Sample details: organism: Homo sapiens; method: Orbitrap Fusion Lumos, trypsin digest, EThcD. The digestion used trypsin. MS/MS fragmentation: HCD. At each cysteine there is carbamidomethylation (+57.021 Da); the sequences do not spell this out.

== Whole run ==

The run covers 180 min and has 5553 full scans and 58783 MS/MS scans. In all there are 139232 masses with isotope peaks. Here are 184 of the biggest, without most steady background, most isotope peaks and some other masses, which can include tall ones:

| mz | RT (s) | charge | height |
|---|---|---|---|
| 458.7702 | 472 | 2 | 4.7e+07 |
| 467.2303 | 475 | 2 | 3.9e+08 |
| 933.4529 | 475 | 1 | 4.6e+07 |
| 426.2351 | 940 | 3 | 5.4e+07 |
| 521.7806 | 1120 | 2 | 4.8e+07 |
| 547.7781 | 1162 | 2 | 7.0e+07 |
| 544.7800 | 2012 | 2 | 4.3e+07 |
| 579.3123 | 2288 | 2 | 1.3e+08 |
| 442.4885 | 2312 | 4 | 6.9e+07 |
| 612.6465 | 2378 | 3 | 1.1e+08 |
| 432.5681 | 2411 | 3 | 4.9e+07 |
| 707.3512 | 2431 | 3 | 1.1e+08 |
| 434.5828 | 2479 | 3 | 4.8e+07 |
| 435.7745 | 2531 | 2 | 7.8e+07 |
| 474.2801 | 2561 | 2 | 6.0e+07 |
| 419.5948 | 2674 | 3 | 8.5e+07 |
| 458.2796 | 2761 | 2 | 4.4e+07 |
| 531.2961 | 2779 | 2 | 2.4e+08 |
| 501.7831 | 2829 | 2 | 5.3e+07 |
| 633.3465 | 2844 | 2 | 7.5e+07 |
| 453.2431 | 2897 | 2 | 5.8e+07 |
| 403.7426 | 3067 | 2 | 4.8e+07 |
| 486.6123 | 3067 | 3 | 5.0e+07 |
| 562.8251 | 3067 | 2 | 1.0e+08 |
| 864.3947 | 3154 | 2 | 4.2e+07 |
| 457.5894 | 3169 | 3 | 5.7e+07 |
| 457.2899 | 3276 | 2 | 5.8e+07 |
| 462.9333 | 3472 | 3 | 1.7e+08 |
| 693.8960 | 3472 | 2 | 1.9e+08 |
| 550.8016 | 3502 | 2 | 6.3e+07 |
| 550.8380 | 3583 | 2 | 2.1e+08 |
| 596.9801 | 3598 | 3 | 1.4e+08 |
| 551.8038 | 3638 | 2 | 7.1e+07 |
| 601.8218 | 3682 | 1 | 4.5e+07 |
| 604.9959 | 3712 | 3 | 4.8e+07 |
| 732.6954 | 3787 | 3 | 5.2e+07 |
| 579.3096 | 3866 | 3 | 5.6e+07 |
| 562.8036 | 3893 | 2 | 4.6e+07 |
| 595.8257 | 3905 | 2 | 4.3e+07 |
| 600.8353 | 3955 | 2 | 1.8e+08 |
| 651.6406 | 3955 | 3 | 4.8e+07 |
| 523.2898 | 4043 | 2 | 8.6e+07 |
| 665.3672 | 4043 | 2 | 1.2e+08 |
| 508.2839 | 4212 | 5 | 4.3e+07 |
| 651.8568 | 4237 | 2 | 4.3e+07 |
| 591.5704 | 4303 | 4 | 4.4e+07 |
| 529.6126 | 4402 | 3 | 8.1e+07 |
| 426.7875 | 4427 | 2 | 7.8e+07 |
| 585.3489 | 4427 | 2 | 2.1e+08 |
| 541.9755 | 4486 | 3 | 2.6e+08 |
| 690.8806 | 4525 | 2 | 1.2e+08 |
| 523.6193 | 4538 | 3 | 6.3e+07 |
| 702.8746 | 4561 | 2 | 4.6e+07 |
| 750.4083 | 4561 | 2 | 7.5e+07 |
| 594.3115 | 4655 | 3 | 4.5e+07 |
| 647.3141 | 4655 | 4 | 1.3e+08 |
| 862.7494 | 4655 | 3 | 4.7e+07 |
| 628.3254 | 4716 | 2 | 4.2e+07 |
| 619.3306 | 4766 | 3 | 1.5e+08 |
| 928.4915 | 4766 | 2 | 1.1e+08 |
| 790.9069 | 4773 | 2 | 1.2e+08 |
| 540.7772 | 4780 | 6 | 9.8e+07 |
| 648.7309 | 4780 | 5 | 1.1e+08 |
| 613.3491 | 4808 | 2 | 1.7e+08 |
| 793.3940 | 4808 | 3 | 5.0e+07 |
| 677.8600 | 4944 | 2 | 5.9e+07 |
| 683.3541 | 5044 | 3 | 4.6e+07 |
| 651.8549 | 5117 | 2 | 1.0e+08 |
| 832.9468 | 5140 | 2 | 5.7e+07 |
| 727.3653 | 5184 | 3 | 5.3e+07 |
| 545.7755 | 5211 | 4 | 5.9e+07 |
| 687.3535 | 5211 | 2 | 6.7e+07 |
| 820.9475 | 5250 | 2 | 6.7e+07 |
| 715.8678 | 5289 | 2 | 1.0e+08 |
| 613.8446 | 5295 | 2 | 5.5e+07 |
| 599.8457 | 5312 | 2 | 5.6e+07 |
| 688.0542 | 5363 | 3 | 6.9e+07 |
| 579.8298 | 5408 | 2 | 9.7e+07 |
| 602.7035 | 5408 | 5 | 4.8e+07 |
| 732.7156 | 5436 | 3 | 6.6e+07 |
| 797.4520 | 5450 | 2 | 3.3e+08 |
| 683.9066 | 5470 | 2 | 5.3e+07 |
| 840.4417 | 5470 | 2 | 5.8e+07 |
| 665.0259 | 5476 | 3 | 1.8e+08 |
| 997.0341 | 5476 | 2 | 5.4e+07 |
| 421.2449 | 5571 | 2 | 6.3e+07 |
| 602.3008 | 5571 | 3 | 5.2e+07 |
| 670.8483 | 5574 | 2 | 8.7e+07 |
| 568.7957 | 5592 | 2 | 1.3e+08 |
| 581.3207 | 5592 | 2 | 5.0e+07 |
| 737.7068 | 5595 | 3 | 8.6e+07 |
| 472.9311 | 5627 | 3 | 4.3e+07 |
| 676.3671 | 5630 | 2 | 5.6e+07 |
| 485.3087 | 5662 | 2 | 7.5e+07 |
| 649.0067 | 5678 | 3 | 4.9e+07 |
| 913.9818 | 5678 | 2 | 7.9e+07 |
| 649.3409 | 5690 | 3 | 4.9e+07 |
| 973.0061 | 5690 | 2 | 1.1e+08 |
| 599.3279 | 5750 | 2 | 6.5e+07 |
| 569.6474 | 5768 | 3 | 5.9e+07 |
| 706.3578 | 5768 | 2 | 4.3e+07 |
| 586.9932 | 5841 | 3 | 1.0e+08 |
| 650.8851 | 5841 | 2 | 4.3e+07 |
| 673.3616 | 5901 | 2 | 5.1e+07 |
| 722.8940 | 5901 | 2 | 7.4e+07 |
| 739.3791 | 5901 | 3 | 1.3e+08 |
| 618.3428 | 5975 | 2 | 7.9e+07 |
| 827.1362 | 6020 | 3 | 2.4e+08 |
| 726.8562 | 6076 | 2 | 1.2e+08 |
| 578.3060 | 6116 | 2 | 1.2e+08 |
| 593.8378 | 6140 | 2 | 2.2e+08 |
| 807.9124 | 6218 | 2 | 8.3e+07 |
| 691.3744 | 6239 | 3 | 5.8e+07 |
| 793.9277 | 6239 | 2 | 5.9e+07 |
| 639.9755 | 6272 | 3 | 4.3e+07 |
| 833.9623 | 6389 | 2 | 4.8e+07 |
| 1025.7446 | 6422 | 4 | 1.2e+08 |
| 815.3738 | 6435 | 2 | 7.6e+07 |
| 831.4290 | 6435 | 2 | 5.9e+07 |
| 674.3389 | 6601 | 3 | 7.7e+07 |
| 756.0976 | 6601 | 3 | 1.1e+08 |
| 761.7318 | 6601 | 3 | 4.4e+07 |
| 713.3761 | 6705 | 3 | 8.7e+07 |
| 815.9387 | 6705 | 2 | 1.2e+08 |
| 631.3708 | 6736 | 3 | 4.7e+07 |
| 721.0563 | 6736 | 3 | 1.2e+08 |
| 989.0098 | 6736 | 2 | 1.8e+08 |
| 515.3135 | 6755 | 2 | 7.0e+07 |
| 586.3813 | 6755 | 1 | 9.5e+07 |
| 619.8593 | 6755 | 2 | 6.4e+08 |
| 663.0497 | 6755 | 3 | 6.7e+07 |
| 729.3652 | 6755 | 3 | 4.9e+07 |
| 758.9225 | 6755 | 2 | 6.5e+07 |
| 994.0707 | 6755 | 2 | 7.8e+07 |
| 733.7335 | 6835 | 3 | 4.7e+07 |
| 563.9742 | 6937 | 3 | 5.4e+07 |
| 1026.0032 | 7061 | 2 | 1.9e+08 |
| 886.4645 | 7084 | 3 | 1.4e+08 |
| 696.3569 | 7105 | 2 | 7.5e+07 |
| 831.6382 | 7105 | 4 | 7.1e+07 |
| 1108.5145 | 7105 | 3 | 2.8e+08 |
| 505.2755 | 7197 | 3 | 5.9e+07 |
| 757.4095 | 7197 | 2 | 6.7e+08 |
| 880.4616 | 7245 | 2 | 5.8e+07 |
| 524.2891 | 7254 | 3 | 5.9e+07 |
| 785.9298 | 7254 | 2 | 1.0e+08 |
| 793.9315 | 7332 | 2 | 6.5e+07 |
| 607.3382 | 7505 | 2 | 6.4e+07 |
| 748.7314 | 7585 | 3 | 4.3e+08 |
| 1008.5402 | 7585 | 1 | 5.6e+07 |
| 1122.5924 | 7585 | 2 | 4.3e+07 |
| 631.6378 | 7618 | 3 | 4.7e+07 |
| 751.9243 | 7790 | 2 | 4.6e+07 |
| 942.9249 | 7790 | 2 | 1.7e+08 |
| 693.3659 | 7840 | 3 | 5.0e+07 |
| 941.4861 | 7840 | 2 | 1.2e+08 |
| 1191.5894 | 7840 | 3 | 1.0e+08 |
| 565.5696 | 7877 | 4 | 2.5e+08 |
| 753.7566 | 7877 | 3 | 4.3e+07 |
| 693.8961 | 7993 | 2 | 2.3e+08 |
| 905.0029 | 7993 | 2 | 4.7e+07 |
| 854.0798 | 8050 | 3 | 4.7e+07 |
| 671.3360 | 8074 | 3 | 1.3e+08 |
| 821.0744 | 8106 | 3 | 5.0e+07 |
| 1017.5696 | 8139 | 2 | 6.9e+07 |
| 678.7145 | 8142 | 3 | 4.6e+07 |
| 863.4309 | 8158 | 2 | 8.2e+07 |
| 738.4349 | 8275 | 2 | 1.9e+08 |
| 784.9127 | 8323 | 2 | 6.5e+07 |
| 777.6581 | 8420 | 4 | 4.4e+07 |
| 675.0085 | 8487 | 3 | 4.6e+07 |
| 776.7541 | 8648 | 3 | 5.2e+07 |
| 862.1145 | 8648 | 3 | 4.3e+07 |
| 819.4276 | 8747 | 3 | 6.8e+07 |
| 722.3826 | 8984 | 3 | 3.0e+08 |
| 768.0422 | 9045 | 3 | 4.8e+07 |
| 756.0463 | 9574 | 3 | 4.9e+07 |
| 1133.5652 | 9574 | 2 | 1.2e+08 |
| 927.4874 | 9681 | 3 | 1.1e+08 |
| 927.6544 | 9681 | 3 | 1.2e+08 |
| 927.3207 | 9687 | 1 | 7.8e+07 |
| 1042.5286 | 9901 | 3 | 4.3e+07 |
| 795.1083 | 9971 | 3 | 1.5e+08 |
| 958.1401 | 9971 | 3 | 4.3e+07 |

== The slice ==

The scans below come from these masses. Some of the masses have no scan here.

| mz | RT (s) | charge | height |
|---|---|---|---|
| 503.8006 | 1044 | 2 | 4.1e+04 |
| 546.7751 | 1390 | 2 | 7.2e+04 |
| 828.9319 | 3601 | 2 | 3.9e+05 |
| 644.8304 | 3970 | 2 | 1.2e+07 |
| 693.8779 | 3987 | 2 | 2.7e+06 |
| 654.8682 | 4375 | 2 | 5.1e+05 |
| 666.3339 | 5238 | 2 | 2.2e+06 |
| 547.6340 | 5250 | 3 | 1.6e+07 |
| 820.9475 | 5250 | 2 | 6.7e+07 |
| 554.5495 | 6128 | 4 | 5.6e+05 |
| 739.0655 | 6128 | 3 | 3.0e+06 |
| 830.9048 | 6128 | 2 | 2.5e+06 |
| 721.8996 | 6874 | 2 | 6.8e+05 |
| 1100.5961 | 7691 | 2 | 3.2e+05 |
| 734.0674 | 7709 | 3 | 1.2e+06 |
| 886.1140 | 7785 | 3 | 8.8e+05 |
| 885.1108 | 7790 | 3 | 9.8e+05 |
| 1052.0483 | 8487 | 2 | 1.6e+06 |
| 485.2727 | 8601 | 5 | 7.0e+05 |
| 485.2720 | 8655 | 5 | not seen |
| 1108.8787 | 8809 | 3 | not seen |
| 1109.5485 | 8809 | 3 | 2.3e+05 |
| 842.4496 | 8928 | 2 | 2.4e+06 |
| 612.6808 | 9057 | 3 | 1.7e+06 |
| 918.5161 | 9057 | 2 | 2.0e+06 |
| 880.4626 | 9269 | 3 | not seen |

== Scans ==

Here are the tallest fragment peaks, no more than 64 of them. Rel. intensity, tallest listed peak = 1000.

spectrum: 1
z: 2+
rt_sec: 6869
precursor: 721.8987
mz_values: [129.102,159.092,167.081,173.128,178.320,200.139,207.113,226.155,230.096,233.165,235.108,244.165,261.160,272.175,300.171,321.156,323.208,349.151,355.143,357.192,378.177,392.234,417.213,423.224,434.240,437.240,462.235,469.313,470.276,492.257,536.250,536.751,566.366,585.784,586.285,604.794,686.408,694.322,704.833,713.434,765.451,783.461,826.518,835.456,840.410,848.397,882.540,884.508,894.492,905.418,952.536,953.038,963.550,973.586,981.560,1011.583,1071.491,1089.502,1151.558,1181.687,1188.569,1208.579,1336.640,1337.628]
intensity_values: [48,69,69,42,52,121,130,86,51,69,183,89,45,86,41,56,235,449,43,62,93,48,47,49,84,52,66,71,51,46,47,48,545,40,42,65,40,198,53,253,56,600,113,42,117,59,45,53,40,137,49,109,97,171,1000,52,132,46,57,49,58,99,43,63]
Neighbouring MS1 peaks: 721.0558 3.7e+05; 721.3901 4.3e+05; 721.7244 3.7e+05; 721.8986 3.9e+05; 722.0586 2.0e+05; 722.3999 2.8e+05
Rank 1: SFNIPTPPLDTLK [secure]
Fragment matches:
y1-H2O 129.102
a2 207.113
b2 235.108
a3 321.156
b3 349.151
y7++ 392.234
internal-PPLD 423.224
y8-NH3++ 434.240
b4 462.235
y6 686.408
y7-H2O 765.451
y7 783.461
y8 884.508
y9-H2O 963.550
y9 981.560
Likely interfering peptide: WLGITWAEGPDVGGPHGPYR, charge 3, m/z 722.36; its peaks: b2 300.171, b3 357.192, b4 470.276, y4 492.257, y8 840.410, y11 1151.558, y12 1208.579, y13 1337.628

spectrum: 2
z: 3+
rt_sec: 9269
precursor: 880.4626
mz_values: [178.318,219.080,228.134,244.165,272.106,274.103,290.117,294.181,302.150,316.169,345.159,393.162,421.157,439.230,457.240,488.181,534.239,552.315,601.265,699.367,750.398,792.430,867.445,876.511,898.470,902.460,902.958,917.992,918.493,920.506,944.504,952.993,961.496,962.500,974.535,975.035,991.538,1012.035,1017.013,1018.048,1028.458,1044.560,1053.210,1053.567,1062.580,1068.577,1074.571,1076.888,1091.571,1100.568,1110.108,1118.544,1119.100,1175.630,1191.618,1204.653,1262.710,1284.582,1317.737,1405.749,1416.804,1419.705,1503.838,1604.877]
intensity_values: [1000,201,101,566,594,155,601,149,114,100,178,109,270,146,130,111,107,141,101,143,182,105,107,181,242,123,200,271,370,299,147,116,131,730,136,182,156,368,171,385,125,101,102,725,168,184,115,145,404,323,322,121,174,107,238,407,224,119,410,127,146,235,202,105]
Rank 1: ASMMIASLTETSVILFDKDTLQPK [secure]
Fragment matches:
internal-SM 219.080
y2 244.165
b3-H2O 272.106
b3 290.117
internal-MIA 316.169
a4 393.162
b4 421.157
b5 534.239
y16++ 917.992
y16++ isotope 918.493
y8 944.504
y17++ 974.535
y17++ isotope 975.035
y18++ 1018.048
y19-H2O++ 1044.560
y19++ 1053.567
y9 1091.571
y20++ 1110.108
y21++ 1175.630
y10 1204.653
y11 1317.737
y12 1416.804
y13 1503.838
y14 1604.877

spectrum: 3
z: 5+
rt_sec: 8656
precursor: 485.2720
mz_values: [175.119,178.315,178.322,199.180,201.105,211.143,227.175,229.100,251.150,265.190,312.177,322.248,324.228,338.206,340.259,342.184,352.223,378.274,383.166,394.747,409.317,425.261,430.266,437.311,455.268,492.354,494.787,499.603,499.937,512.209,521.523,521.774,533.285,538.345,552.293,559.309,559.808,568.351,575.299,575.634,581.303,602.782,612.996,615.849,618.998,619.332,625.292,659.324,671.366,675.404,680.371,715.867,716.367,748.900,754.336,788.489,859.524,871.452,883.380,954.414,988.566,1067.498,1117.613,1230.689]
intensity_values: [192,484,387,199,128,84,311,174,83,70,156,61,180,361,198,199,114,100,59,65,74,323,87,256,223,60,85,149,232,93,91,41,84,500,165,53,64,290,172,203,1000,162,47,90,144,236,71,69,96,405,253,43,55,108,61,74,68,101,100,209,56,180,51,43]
Rank 1: ILLPMISGTHELEEALHLIHR [uncertain]; or ILLPMISGTHELEEALHLLHR [uncertain]
These differ only by I and L, which have the same mass.
Fragment matches for the leading candidate:
y1 175.119
a2 199.180
internal-PM-CO 201.105
internal-LP 211.143
b2 227.175
internal-PM 229.100
internal-LH 251.150
y2 312.177
b3-H2O 322.248
internal-LLP 324.228
y5++ 338.206
b3 340.259
internal-LPM 342.184
internal-SGTH 383.166
y6++ 394.747
a4 409.317
y3 425.261
y7++ 430.266
b4 437.311
internal-LLPM 455.268
y8++ 494.787
y12+++ 499.603
y12+++ isotope 499.937
y13+++ 533.285
y4 538.345
y14+++ 552.293
y9++ 559.309
y9++ isotope 559.808
b5 568.351
y15+++ 581.303
y10++ 615.849
y16+++ 618.998
y16+++ isotope 619.332
y11-H2O++ 671.366
y5 675.404
y11++ 680.371
y12++ 748.900
y6 788.489
y7 859.524
y15++ 871.452
y8 988.566
y9 1117.613
y10 1230.689

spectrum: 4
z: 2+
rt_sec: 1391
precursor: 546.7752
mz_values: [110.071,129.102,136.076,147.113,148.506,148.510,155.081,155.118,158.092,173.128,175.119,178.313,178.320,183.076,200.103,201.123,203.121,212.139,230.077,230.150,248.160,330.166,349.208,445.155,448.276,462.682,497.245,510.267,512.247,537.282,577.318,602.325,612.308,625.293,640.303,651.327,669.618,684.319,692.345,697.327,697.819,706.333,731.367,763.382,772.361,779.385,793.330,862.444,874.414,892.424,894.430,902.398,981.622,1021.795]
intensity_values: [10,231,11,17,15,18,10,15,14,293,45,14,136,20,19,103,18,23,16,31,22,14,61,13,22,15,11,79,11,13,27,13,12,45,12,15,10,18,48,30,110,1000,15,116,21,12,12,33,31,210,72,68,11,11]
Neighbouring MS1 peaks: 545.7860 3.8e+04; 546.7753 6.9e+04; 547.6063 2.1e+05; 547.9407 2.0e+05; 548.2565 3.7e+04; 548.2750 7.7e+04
Rank 1: SLEADEVTTK [secure]
Fragment matches:
y1-H2O 129.102
y1 147.113
a2 173.128
b2 201.123
y2-H2O 230.150
y2 248.160
b3 330.166
y3 349.208
internal-EADE 445.155
y4 448.276
y5 577.318
y6 692.345
y7 763.382
y8-H2O 874.414
y8 892.424

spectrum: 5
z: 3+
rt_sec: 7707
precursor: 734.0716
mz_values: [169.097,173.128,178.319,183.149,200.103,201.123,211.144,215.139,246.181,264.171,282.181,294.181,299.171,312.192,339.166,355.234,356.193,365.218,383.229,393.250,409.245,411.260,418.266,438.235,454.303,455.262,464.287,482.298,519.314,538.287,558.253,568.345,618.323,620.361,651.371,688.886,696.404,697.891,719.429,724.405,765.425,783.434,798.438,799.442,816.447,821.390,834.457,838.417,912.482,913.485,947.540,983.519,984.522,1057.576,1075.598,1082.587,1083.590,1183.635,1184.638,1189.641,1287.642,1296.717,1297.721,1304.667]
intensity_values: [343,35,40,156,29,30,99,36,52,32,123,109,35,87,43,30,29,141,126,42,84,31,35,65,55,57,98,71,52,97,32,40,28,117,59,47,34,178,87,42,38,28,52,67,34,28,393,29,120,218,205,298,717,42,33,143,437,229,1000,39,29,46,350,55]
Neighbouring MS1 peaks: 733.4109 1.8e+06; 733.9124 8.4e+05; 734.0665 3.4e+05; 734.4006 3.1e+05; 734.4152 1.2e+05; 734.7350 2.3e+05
Rank 1: QAVGVLQSLDNQIDVTTGTLK [probable]
Fragment matches:
b2 200.103
y4-NH3++ 201.123
b3 299.171
b4-NH3 339.166
b4 356.193
y4 418.266
b5-NH3 438.235
b5 455.262
y5 519.314
b6 568.345
y6 620.361
b7 696.404
y7 719.429
b8-H2O 765.425
b8 783.434
y8-H2O 816.447
y8 834.457
y9 947.540
y10 1075.598
y11 1189.641
y12-NH3 1287.642
y12 1304.667

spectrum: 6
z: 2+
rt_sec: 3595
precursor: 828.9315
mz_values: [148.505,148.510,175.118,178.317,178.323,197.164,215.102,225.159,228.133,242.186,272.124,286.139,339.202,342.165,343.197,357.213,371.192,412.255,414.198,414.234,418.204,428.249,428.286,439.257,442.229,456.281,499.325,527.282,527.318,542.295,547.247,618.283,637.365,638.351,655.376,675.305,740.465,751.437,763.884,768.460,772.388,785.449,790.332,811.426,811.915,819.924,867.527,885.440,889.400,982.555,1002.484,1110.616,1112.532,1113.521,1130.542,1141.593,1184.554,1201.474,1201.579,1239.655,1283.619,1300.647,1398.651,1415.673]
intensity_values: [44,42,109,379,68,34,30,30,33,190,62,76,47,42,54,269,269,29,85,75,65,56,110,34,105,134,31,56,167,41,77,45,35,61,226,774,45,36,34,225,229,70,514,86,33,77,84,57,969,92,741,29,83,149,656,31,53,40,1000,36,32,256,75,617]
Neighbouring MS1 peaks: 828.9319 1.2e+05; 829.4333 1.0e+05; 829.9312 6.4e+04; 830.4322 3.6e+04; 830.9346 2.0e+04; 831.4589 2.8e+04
Rank 1: LKDVAQIVDGAENER [secure]
Fragment matches:
y1 175.118
internal-DV 215.102
b2-NH3 225.159
b2 242.186
internal-VDG 272.124
internal-DVA 286.139
b3-H2O 339.202
internal-KDV 343.197
b3 357.213
internal-VAQI 412.255
internal-DVAQ 414.198
internal-KDVA 414.234
y3 418.204
a4 428.286
b4-NH3 439.257
b4 456.281
a5 499.325
b5 527.318
y4 547.247
y5 618.283
b6-H2O 637.365
b6-NH3 638.351
b6 655.376
y6 675.305
a7 740.465
b7-NH3 751.437
b7 768.460
y14++ 772.388
y7 790.332
parent-H2O++ 819.924
b8 867.527
y8 889.400
b9 982.555
y9 1002.484
b11 1110.616
y10-H2O 1112.532
y10-NH3 1113.521
y10 1130.542
y11-NH3 1184.554
y11 1201.579
b12 1239.655
y12-NH3 1283.619
y12 1300.647
y13-NH3 1398.651
y13 1415.673

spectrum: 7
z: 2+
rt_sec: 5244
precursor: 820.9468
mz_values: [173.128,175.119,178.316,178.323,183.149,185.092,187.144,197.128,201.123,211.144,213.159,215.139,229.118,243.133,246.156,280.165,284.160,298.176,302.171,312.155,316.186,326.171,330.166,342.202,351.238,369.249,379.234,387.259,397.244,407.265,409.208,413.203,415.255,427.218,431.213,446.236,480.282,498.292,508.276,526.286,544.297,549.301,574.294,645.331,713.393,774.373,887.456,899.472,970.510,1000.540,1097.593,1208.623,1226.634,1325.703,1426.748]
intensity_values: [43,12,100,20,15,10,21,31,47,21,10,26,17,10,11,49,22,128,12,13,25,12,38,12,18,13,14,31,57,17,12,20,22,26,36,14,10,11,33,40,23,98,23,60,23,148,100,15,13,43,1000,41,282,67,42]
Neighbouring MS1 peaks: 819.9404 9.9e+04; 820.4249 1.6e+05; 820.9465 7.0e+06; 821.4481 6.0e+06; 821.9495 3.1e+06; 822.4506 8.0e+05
Rank 1: LTTVEPLIEAQEAAR [secure]
Fragment matches:
internal-TV-CO 173.128
y1 175.119
internal-PL-CO 183.149
a2 187.144
b2-H2O 197.128
internal-TV 201.123
internal-PL 211.144
b2 215.139
internal-VE 229.118
internal-IE 243.133
y2 246.156
internal-TTV-H2O 284.160
b3-H2O 298.176
internal-TTV 302.171
internal-TVE-H2O 312.155
b3 316.186
internal-VEP 326.171
internal-TVE 330.166
a4 387.259
b4-H2O 397.244
b4 415.255
internal-TVEP 427.218
internal-TTVE 431.213
y4 446.236
b5-H2O 526.286
b5 544.297
y10++ 549.301
y5 574.294
y6 645.331
y7 774.373
y8 887.456
y9 1000.540
y10 1097.593
y11-H2O 1208.623
y11 1226.634
y12 1325.703
y13 1426.748

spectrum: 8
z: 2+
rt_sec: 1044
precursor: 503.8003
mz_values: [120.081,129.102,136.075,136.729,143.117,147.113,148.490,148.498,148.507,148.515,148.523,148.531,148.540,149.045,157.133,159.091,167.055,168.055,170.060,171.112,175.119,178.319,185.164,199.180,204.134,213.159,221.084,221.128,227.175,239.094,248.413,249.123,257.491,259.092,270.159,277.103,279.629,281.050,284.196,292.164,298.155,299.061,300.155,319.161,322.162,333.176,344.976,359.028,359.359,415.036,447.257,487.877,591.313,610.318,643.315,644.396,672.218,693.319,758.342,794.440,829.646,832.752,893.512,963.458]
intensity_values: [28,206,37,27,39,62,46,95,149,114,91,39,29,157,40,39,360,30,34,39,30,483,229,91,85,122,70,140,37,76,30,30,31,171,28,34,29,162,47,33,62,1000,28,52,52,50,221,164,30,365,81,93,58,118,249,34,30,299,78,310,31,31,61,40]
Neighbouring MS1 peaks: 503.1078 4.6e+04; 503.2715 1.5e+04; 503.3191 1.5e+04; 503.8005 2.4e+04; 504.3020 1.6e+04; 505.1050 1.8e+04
Rank 1: IVAIYKDGK [uncertain]; or IVALYKDGK [uncertain]
These differ only by I and L, which have the same mass.
Fragment matches for the leading candidate:
y1-H2O 129.102
imm. Y 136.075
y1 147.113
a2 185.164
y2 204.134
b2 213.159
b3 284.196
y3 319.161
y4 447.257
y5 610.318
y7 794.440
y8 893.512

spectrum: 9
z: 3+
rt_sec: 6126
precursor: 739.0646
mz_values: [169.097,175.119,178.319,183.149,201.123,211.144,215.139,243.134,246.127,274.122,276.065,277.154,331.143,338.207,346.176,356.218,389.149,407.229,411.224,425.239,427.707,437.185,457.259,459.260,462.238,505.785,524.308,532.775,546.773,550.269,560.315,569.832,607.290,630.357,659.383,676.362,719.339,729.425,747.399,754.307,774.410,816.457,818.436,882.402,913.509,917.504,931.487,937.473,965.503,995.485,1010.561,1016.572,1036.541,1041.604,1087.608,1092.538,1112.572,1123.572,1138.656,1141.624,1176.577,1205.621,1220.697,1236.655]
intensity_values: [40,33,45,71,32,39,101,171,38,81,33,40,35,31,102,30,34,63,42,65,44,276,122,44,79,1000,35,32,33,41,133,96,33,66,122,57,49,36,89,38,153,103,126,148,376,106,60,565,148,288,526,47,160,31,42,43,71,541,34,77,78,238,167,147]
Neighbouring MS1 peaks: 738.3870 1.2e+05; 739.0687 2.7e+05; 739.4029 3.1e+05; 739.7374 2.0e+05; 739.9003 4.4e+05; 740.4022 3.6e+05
Rank 1: KIADSM[+15.9949]GYIPLPPSVVEQVR [secure]
Fragment matches:
y1 175.119
internal-IP-CO 183.149
internal-IP 211.144
internal-YI 277.154
b4-NH3 411.224
y8++ 457.259
y9++ 505.785
b10++ 546.773
y5 630.357
b7 719.339
y6 729.425
y7 816.457
b8 882.402
y8 913.509
b9-CH4SO 931.487
b9 995.485
y9 1010.561
b10 1092.538
b11-CH4SO 1141.624
b11 1205.621
y11 1220.697

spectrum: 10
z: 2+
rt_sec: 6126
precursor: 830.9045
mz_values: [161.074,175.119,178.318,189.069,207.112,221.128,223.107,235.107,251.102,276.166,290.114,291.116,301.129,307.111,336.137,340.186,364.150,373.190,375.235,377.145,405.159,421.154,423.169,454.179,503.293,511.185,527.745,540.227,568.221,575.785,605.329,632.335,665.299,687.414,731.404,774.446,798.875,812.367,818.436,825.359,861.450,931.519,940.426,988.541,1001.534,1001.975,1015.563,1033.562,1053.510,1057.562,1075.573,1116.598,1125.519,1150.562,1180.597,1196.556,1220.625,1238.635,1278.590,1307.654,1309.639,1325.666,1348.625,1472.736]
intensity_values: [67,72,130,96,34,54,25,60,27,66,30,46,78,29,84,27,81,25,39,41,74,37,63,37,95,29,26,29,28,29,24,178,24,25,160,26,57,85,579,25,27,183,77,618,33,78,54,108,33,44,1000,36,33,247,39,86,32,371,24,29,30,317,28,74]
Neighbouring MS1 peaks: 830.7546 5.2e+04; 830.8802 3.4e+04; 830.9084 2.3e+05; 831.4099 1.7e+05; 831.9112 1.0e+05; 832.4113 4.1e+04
Rank 1: GMFSYSGLSVEQVTR [secure]
Fragment matches:
a2 161.074
y1 175.119
b2 189.069
internal-FS-CO 207.112
internal-SY-CO 223.107
internal-FS 235.107
internal-SY 251.102
y2 276.166
b3 336.137
y3 375.235
b4-H2O 405.159
b4 423.169
y4 503.293
b5-H2O 568.221
y5 632.335
y6 731.404
y7 818.436
b8-H2O 825.359
y8 931.519
y9 988.541
y10-H2O 1057.562
y10 1075.573
y11-H2O 1220.625
y11 1238.635
y12-H2O 1307.654
y12 1325.666
y13 1472.736
Likely interfering peptide: TFDM[+15.9949]PLQFNNFRD, charge 2, m/z 830.88; its peaks: b3 364.150, b4 511.185, y5 665.299, y6 812.367, y7 940.426, y8 1053.510, y9 1150.562

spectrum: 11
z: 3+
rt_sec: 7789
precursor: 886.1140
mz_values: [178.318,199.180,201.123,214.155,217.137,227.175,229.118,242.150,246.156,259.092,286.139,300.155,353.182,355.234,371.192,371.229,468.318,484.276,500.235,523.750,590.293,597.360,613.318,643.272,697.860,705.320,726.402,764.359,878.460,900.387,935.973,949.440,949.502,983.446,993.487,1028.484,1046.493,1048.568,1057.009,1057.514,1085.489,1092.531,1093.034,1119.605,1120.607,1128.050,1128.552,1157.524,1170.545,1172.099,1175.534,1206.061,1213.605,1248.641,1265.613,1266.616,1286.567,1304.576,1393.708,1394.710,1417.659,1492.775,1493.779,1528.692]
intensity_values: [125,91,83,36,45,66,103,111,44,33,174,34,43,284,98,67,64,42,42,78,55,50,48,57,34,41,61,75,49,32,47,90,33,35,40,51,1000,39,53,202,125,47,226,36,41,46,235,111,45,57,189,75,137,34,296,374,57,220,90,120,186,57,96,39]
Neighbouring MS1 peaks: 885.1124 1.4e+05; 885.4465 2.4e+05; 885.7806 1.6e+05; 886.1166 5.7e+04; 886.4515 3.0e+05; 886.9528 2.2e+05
Rank 1: VEGLAAGADDYVVKPFQFEELEAR as its M+3 isotope [probable]
Fragment matches:
a2 201.123
b2 229.118
y2 246.156
b3 286.139
y18++ 1057.009
y18++ isotope 1057.514
y19++ 1092.531
y19++ isotope 1093.034
y20++ 1128.050
y20++ isotope 1128.552
y10 1265.613
y10 isotope 1266.616
y11 1393.708
y11 isotope 1394.710
y12 1492.775
y12 isotope 1493.779

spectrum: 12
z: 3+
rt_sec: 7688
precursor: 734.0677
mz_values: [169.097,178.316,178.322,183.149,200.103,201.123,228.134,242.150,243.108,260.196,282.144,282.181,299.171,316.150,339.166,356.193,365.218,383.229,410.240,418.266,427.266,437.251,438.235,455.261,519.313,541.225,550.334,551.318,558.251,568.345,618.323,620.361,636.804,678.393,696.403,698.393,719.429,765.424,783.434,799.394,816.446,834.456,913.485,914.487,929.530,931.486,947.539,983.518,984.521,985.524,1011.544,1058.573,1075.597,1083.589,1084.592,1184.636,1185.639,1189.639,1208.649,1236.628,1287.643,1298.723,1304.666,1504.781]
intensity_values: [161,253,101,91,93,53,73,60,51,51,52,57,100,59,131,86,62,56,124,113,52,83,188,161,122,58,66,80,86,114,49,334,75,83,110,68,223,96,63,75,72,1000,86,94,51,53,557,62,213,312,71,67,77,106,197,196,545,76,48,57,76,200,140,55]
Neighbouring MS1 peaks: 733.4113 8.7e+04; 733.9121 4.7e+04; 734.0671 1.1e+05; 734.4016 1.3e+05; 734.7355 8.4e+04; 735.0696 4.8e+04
Same precursor as scan 5 and at about the same time. The peaks in common include that scan's y5, y6, y7, y8, y9, y10, y11 and y12.
Rank 1: QAVGVLQSLDNQIDVTTGTLK [secure]
Fragment matches:
b2 200.103
y4-NH3++ 201.123
internal-AVG 228.134
internal-LQ 242.150
internal-NQ 243.108
y2 260.196
b3-NH3 282.144
b3 299.171
internal-SLD 316.150
b4-NH3 339.166
b4 356.193
y4 418.266
a5 427.266
b5-H2O 437.251
b5-NH3 438.235
b5 455.261
y5 519.313
b6-H2O 550.334
b6-NH3 551.318
b6 568.345
y6 620.361
b7-H2O 678.393
b7 696.403
y7 719.429
b8-H2O 765.424
b8 783.434
y8-H2O 816.446
y8 834.456
y17-NH3++ 914.487
y9-H2O 929.530
y9 947.539
b10 1011.544
y10-NH3 1058.573
y10 1075.597
y11 1189.639
b12-NH3 1236.628
y12-NH3 1287.643
y12 1304.666
y14 1504.781

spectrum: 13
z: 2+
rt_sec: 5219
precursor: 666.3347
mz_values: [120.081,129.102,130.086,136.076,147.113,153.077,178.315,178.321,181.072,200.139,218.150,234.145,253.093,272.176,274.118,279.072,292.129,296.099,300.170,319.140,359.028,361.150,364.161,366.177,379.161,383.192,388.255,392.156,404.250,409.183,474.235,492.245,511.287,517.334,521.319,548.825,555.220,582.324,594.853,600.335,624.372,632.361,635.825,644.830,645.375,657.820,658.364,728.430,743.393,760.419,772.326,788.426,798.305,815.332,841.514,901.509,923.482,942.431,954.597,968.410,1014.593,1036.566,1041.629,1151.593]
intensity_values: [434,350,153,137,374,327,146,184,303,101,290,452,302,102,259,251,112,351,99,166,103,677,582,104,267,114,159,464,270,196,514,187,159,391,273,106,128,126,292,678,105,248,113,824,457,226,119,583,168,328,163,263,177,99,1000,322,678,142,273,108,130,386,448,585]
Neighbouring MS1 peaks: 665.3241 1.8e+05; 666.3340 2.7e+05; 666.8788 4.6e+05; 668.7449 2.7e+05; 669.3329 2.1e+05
Rank 1: [+43.0058]-HDLYQDLGLSK [probable]
Fragment matches:
y1-H2O 129.102
y1-NH3 130.086
imm. Y 136.076
y1 147.113
a1 153.077
b1 181.072
y2 234.145
b2 296.099
y4 404.250
b3 409.183
y5 517.334
y6 632.361
parent-NH3++ 657.820
y7-NH3 743.393
y7 760.419
b6-NH3 798.305
b6 815.332
y8 923.482
b8-NH3 968.410
y9 1036.566
y10 1151.593

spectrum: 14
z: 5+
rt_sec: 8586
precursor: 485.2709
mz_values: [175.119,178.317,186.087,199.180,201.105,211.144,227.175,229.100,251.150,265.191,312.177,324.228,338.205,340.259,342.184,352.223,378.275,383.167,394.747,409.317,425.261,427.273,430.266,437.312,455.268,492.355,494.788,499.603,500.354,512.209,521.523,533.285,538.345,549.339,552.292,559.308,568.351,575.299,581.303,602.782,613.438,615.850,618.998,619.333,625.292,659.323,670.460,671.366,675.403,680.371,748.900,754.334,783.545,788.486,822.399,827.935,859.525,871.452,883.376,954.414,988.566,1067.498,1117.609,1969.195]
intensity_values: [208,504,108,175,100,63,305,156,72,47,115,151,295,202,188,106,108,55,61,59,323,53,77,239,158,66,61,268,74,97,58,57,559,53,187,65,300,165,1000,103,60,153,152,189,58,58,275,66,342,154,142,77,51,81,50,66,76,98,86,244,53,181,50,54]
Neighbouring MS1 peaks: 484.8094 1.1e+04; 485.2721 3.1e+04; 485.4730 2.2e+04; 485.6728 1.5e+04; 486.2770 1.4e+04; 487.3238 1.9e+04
Rank 1: ILLPMISGTHELEEALHLIHR [uncertain]; or ILLPMISGTHELEEALHLLHR [uncertain]
These differ only by I and L, which have the same mass.
Fragment matches for the leading candidate:
y1 175.119
a2 199.180
internal-PM-CO 201.105
internal-LP 211.144
b2 227.175
internal-PM 229.100
internal-LH 251.150
y2 312.177
internal-LLP 324.228
y5++ 338.205
b3 340.259
internal-LPM 342.184
internal-SGTH 383.167
y6++ 394.747
a4 409.317
y3 425.261
y7++ 430.266
b4 437.312
internal-LLPM 455.268
y8++ 494.788
y12+++ 499.603
y13+++ 533.285
y4 538.345
y14+++ 552.292
y9++ 559.308
b5 568.351
y15+++ 581.303
y10++ 615.850
y16+++ 618.998
y16+++ isotope 619.333
y11-H2O++ 671.366
y5 675.403
y11++ 680.371
y12++ 748.900
y6 788.486
y14++ 827.935
y7 859.525
y15++ 871.452
y8 988.566
y9 1117.609

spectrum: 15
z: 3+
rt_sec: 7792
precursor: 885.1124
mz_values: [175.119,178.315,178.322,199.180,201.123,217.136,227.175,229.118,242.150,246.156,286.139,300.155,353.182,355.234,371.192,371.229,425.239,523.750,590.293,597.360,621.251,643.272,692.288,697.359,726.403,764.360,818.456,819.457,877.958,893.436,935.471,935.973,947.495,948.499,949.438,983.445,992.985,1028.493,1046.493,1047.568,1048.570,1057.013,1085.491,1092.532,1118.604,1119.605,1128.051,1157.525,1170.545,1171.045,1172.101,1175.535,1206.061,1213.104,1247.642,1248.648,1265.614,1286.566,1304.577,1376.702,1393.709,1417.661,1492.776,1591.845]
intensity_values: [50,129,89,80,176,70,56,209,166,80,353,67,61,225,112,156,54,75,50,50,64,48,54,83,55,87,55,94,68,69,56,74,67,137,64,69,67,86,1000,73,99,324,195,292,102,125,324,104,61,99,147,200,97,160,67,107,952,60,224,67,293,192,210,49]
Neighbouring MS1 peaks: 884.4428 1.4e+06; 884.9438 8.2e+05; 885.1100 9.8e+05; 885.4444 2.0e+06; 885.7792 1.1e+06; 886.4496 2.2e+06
Rank 1: VEGLAAGADDYVVKPFQFEELEAR [secure]
Fragment matches:
y1 175.119
a2 201.123
b2 229.118
internal-GLA 242.150
y2 246.156
b3 286.139
internal-EGL 300.155
internal-EGLA 371.192
y11++ 697.359
y14++ 877.958
y7 893.436
y15++ 935.471
y15++ isotope 935.973
y16++ 992.985
y18++ 1057.013
y19++ 1092.532
y20++ 1128.051
y22++ 1213.104
y10 1265.614
y11 1393.709
y12 1492.776
y13 1591.845

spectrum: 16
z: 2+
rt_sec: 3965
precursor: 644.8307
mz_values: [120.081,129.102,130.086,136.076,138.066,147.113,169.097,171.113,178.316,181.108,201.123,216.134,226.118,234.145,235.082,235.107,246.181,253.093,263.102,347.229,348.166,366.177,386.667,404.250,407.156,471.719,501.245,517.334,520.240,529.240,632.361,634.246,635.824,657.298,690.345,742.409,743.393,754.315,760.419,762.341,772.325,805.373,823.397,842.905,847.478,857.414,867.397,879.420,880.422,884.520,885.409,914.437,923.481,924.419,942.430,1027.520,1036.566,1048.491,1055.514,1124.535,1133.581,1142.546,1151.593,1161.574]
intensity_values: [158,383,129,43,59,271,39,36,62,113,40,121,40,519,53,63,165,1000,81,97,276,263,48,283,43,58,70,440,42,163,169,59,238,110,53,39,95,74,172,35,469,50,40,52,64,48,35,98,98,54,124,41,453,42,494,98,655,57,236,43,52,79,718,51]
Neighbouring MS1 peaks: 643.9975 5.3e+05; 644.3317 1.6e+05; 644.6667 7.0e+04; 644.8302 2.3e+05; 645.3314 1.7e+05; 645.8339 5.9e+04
Compared with scan 13, the neutral mass is about 43.01 Da lighter. Recurring here: that scan's y2, y4, y5, y6, y7, y8, y9 and y10. Shifted by that mass: that scan's b2 to 253.093, b3 to 366.177, b6 to 772.325.
Rank 1: HDLYQDLGLSK [secure]
Fragment matches:
y1-H2O 129.102
y1-NH3 130.086
imm. Y 136.076
y1 147.113
internal-LG 171.113
internal-LS 201.123
y2-H2O 216.134
y2 234.145
b2-H2O 235.082
b2 253.093
y3 347.229
b3-H2O 348.166
b3 366.177
b6++ 386.667
y4 404.250
internal-YQD 407.156
b8++ 471.719
a4 501.245
y5 517.334
internal-DLYQ 520.240
b4 529.240
y6 632.361
parent-H2O++ 635.824
b5 657.298
y7-H2O 742.409
y7-NH3 743.393
b6-H2O 754.315
y7 760.419
b6 772.325
a7 857.414
b7-H2O 867.397
b7 885.409
a8 914.437
y8 923.481
b8-H2O 924.419
b8 942.430
a9 1027.520
y9 1036.566
b9 1055.514
b10-H2O 1124.535
y10-H2O 1133.581
b10 1142.546
y10 1151.593

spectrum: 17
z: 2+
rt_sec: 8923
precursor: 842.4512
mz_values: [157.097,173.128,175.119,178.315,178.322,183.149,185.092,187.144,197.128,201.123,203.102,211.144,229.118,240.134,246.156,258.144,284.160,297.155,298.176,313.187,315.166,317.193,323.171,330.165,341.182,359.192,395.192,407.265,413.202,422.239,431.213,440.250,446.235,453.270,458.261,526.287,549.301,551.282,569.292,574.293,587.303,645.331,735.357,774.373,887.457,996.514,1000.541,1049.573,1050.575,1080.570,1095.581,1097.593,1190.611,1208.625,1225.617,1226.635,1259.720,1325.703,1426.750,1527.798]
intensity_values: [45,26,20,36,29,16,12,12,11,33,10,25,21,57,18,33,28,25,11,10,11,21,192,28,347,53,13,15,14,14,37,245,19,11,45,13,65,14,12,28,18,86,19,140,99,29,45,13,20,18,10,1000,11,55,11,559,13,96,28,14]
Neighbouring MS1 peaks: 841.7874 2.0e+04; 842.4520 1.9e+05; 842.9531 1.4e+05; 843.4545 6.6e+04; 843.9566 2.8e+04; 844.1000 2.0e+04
Relative to scan 7, the neutral mass is about 43.01 Da heavier. Recurring here: that scan's y7, y8, y9, y10, y10++, y11, y12 and y13. Shifted by that mass: that scan's b2 to 258.144, b3 to 359.192, b4 to 458.261, b5 to 587.303.
Rank 1: [+43.0058]-LTTVEPLIEAQEAAR [probable]
Fragment matches:
b1 157.097
internal-TV-CO 173.128
y1 175.119
internal-PL-CO 183.149
internal-TT-H2O 185.092
internal-TV 201.123
internal-TT 203.102
internal-PL 211.144
internal-VE 229.118
b2-H2O 240.134
y2 246.156
b2 258.144
y3 317.193
internal-TVE 330.165
b3-H2O 341.182
b3 359.192
internal-TTVE 431.213
b4-H2O 440.250
y4 446.235
internal-EPLI 453.270
b4 458.261
y10++ 549.301
b5-H2O 569.292
y5 574.293
b5 587.303
y6 645.331
y7 774.373
y8 887.457
y9 1000.541
y10-NH3 1080.570
y10 1097.593
y11-H2O 1208.625
y11 1226.635
y12 1325.703
y13 1426.750
y14 1527.798

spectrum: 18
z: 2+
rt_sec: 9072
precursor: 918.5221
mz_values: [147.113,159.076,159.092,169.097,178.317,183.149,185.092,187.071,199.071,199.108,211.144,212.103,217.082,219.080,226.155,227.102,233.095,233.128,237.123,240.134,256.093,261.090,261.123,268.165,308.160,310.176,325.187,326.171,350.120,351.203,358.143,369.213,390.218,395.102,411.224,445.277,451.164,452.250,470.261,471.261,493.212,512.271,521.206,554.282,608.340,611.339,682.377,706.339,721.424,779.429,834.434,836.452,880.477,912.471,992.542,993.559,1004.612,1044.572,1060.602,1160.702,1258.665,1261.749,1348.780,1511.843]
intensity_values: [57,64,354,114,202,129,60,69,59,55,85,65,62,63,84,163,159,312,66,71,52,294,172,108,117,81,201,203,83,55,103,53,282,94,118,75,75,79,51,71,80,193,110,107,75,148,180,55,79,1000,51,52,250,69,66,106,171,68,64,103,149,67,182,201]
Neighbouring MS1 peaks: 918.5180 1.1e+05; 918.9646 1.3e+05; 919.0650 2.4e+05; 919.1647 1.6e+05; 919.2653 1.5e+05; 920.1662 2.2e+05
Rank 1: NPIYSTGVGLLLYGLQK [secure]
Fragment matches:
y1 147.113
b2 212.103
b3-NH3 308.160
b3 325.187
y4 445.277
y5 608.340
y6 721.424
y9 1004.612
y11 1160.702
y12 1261.749
y13 1348.780
y14 1511.843

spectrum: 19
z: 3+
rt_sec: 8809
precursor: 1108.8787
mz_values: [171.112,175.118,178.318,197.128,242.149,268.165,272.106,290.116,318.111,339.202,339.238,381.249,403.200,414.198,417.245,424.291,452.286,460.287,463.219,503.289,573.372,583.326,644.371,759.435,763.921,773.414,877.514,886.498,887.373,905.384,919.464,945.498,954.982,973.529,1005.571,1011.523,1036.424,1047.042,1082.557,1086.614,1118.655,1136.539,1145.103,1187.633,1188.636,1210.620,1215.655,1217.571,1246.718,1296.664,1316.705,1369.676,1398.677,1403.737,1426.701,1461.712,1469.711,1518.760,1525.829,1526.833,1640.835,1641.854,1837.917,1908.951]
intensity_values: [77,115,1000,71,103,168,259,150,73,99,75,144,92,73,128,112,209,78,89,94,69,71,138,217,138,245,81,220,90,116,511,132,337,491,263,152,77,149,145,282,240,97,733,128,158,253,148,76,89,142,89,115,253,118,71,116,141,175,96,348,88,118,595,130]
Rank 1: ASMIGQDMAMPVALAPTGLAGMQHADGEILTAR [secure]
Fragment matches:
internal-IG 171.112
y1 175.118
internal-PV 197.128
internal-GLA 242.149
internal-PVA 268.165
b3-H2O 272.106
b3 290.116
internal-DMA 318.111
internal-PVAL 381.249
b4 403.200
internal-IGQD 414.198
internal-PVALA 452.286
y4 460.287
y5 573.372
y7 759.435
b9-H2O 887.373
b9 905.384
y18++ 919.464
y9 945.498
y19++ 954.982
y20++ 1011.523
b10 1036.424
y21++ 1047.042
y10 1082.557
y23++ 1145.103
y11 1210.620
b25-NH3++ 1217.571
y13 1398.677
y29++ 1461.712
y14 1469.711
y18 1837.917
y19 1908.951

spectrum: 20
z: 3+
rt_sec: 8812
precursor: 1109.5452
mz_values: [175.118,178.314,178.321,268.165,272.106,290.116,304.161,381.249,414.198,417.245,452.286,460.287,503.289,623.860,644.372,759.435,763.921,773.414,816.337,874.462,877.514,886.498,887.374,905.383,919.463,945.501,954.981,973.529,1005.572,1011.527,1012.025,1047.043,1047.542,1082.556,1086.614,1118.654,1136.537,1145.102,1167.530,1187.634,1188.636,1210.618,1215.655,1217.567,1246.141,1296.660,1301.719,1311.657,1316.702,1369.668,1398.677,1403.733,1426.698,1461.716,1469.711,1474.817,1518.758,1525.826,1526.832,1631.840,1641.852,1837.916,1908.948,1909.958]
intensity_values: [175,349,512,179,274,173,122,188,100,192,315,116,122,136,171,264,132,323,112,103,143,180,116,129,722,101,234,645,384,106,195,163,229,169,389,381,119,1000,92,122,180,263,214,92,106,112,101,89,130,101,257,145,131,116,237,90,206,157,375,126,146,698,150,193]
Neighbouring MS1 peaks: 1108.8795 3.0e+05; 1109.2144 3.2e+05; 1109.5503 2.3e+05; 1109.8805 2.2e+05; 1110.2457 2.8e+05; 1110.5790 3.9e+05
Rank 1: ASMIGQDMAMPVALAPTGLAGMQHADGEILTAR as its M+2 isotope [uncertain]; or ASMLGQDMAMPVALAPTGLAGMQHADGEILTAR as its M+2 isotope [uncertain]
These differ only by I and L, which have the same mass.
Fragment matches for the leading candidate:
y1 175.118
internal-PVA 268.165
b3-H2O 272.106
b3 290.116
internal-PVAL 381.249
internal-IGQD 414.198
internal-PVALA 452.286
y4 460.287
y7 759.435
b8-H2O 816.337
y8 874.462
b9-H2O 887.374
b9 905.383
y18++ 919.463
y9 945.501
y19++ 954.981
y20++ 1011.527
y20++ isotope 1012.025
y21++ 1047.043
y21++ isotope 1047.542
y10 1082.556
y23++ 1145.102
y11 1210.618
b25-NH3++ 1217.567
y25++ 1246.141
y26++ 1311.657
y13 1398.677
y29++ 1461.716
y14 1469.711
y18 1837.916
y19 1908.948
y19 isotope 1909.958

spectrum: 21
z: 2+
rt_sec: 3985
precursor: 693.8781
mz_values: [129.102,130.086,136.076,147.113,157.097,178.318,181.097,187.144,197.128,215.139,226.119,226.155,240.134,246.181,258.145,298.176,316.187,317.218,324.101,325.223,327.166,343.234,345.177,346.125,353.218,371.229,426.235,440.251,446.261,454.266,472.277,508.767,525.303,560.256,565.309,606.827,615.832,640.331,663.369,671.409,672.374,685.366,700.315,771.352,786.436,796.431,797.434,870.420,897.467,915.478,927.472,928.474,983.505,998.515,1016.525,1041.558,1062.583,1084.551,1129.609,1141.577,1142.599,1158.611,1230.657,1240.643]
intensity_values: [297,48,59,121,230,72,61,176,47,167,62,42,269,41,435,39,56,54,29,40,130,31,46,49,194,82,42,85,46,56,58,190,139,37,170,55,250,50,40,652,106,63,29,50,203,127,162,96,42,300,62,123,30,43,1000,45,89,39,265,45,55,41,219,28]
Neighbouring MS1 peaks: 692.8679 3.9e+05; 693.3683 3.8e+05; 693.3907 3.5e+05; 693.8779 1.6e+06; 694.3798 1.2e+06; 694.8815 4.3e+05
Rank 1: [+43.0058]-ITITEDPKEAVK [favoured]; or [+43.0058]-LTLTEDPKEAVK [outside chance]
These differ only by I and L, which have the same mass.
Fragment matches for the leading candidate:
a1 129.102
y1-NH3 130.086
y1 147.113
b1 157.097
internal-TI-CO 187.144
internal-TI-H2O 197.128
internal-TI 215.139
internal-PK 226.155
b2-H2O 240.134
y2 246.181
b2 258.145
internal-TIT-H2O 298.176
internal-TIT 316.187
y3 317.218
a3 343.234
internal-TED 346.125
b3-H2O 353.218
b3 371.229
internal-PKEA 426.235
y4 446.261
b4-H2O 454.266
b4 472.277
y9++ 508.767
internal-PKEAV 525.303
y10++ 565.309
y11-H2O++ 606.827
y11++ 615.832
y6 671.409
parent-NH3++ 685.366
y7 786.436
y8-H2O 897.467
y8 915.478
y9-H2O 998.515
y9 1016.525
y10 1129.609
b10 1141.577
y11 1230.657
b11 1240.643

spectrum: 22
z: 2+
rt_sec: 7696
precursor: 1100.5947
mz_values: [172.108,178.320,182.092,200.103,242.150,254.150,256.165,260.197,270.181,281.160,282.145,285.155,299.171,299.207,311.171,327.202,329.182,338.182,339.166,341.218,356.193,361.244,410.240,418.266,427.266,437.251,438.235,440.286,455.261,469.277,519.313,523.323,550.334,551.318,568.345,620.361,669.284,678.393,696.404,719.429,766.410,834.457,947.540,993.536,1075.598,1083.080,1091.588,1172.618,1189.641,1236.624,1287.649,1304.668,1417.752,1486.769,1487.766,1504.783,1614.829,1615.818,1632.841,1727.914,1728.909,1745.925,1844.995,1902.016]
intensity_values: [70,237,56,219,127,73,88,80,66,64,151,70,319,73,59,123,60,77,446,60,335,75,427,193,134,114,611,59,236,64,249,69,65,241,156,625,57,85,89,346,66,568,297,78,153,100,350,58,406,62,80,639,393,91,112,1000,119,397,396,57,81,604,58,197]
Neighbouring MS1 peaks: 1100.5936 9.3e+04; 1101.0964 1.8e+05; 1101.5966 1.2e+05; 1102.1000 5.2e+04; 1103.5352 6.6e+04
The same neutral mass as scan 12, in a different charge state and at about the same time. Recurring here: that scan's y6, y7, y8, y9, y10, y11, y12 and y14.
Rank 1: QAVGVLQSLDNQIDVTTGTLK [secure]
Fragment matches:
a2 172.108
b2-H2O 182.092
b2 200.103
internal-LQ 242.150
internal-VGV 256.165
y2 260.197
internal-GVL 270.181
b3-H2O 281.160
b3-NH3 282.145
b3 299.171
internal-LQS-H2O 311.171
internal-AVGV 327.202
internal-LQS 329.182
b4-H2O 338.182
b4-NH3 339.166
internal-VLQ 341.218
b4 356.193
y3 361.244
y4 418.266
a5 427.266
b5-H2O 437.251
b5-NH3 438.235
b5 455.261
y5 519.313
b6-H2O 550.334
b6-NH3 551.318
b6 568.345
y6 620.361
b7-H2O 678.393
b7 696.404
y7 719.429
b8-NH3 766.410
y8 834.457
y9 947.540
b10-H2O 993.536
y10 1075.598
parent-H2O++ 1091.588
y11-NH3 1172.618
y11 1189.641
b12-NH3 1236.624
y12-NH3 1287.649
y12 1304.668
y13 1417.752
y14-H2O 1486.769
y14-NH3 1487.766
y14 1504.783
y15-H2O 1614.829
y15-NH3 1615.818
y15 1632.841
y16-H2O 1727.914
y16-NH3 1728.909
y16 1745.925
y17 1844.995
y18 1902.016

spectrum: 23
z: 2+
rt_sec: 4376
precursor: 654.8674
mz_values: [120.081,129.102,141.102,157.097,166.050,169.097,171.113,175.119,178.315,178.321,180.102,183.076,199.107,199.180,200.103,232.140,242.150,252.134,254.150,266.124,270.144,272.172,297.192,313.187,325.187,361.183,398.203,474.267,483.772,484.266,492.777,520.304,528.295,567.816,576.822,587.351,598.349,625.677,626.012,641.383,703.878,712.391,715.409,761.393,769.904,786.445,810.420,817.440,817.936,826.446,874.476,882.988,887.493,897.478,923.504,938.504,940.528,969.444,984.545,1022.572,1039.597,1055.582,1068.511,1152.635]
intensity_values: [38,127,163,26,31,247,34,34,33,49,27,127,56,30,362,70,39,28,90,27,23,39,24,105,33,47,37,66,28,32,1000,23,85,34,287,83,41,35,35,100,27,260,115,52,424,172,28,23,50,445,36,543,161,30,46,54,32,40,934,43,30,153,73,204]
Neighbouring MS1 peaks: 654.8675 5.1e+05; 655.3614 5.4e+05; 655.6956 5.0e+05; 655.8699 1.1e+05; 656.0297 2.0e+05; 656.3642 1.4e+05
Rank 1: GVPAPTAQLLEGR [favoured]; or GVPAPTAQLIEGR [outside chance]
These differ only by I and L, which have the same mass.
Fragment matches for the leading candidate:
a2 129.102
internal-PA-CO 141.102
b2 157.097
internal-PA 169.097
internal-PT-CO 171.113
y1 175.119
internal-PT 199.107
internal-AQ 200.103
y2 232.140
internal-QL 242.150
internal-APT-H2O 252.134
b3 254.150
internal-APT 270.144
a4 297.192
internal-AQL 313.187
b4 325.187
y3 361.183
internal-PTAQ 398.203
y4 474.267
y9-H2O++ 483.772
y9-NH3++ 484.266
y9++ 492.777
y10++ 528.295
y11-H2O++ 567.816
y11++ 576.822
y5 587.351
y6 715.409
y7 786.445
y8 887.493
y9 984.545
y10 1055.582
y11 1152.635

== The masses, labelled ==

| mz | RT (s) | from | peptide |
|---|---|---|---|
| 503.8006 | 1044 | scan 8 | IVAIYKDGK (I or L uncertain) |
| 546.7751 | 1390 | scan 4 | SLEADEVTTK |
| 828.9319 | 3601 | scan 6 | LKDVAQIVDGAENER |
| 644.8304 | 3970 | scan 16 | HDLYQDLGLSK |
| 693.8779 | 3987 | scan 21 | [+43.0058]-ITITEDPKEAVK (uncertain) |
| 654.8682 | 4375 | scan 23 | GVPAPTAQLLEGR (I or L uncertain) |
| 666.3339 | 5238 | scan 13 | [+43.0058]-HDLYQDLGLSK |
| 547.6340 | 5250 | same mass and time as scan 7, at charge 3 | LTTVEPLIEAQEAAR |
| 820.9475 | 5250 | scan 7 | LTTVEPLIEAQEAAR |
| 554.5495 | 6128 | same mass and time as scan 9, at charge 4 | KIADSM[+15.9949]GYIPLPPSVVEQVR |
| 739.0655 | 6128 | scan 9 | KIADSM[+15.9949]GYIPLPPSVVEQVR |
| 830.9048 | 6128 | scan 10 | GMFSYSGLSVEQVTR |
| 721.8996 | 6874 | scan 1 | SFNIPTPPLDTLK |
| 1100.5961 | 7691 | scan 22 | QAVGVLQSLDNQIDVTTGTLK |
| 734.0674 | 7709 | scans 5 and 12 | QAVGVLQSLDNQIDVTTGTLK |
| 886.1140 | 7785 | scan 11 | VEGLAAGADDYVVKPFQFEELEAR as its M+3 isotope |
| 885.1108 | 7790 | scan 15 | VEGLAAGADDYVVKPFQFEELEAR |
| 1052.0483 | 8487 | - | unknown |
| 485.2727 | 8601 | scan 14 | ILLPMISGTHELEEALHLIHR (I or L uncertain) |
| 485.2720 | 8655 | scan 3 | ILLPMISGTHELEEALHLIHR (I or L uncertain) |
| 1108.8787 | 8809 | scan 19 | ASMIGQDMAMPVALAPTGLAGMQHADGEILTAR |
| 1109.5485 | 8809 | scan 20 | ASMIGQDMAMPVALAPTGLAGMQHADGEILTAR as its M+2 isotope (I or L uncertain) |
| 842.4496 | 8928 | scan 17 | [+43.0058]-LTTVEPLIEAQEAAR |
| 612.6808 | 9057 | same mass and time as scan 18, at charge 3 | NPIYSTGVGLLLYGLQK |
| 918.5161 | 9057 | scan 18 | NPIYSTGVGLLLYGLQK |
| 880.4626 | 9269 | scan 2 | ASMMIASLTETSVILFDKDTLQPK |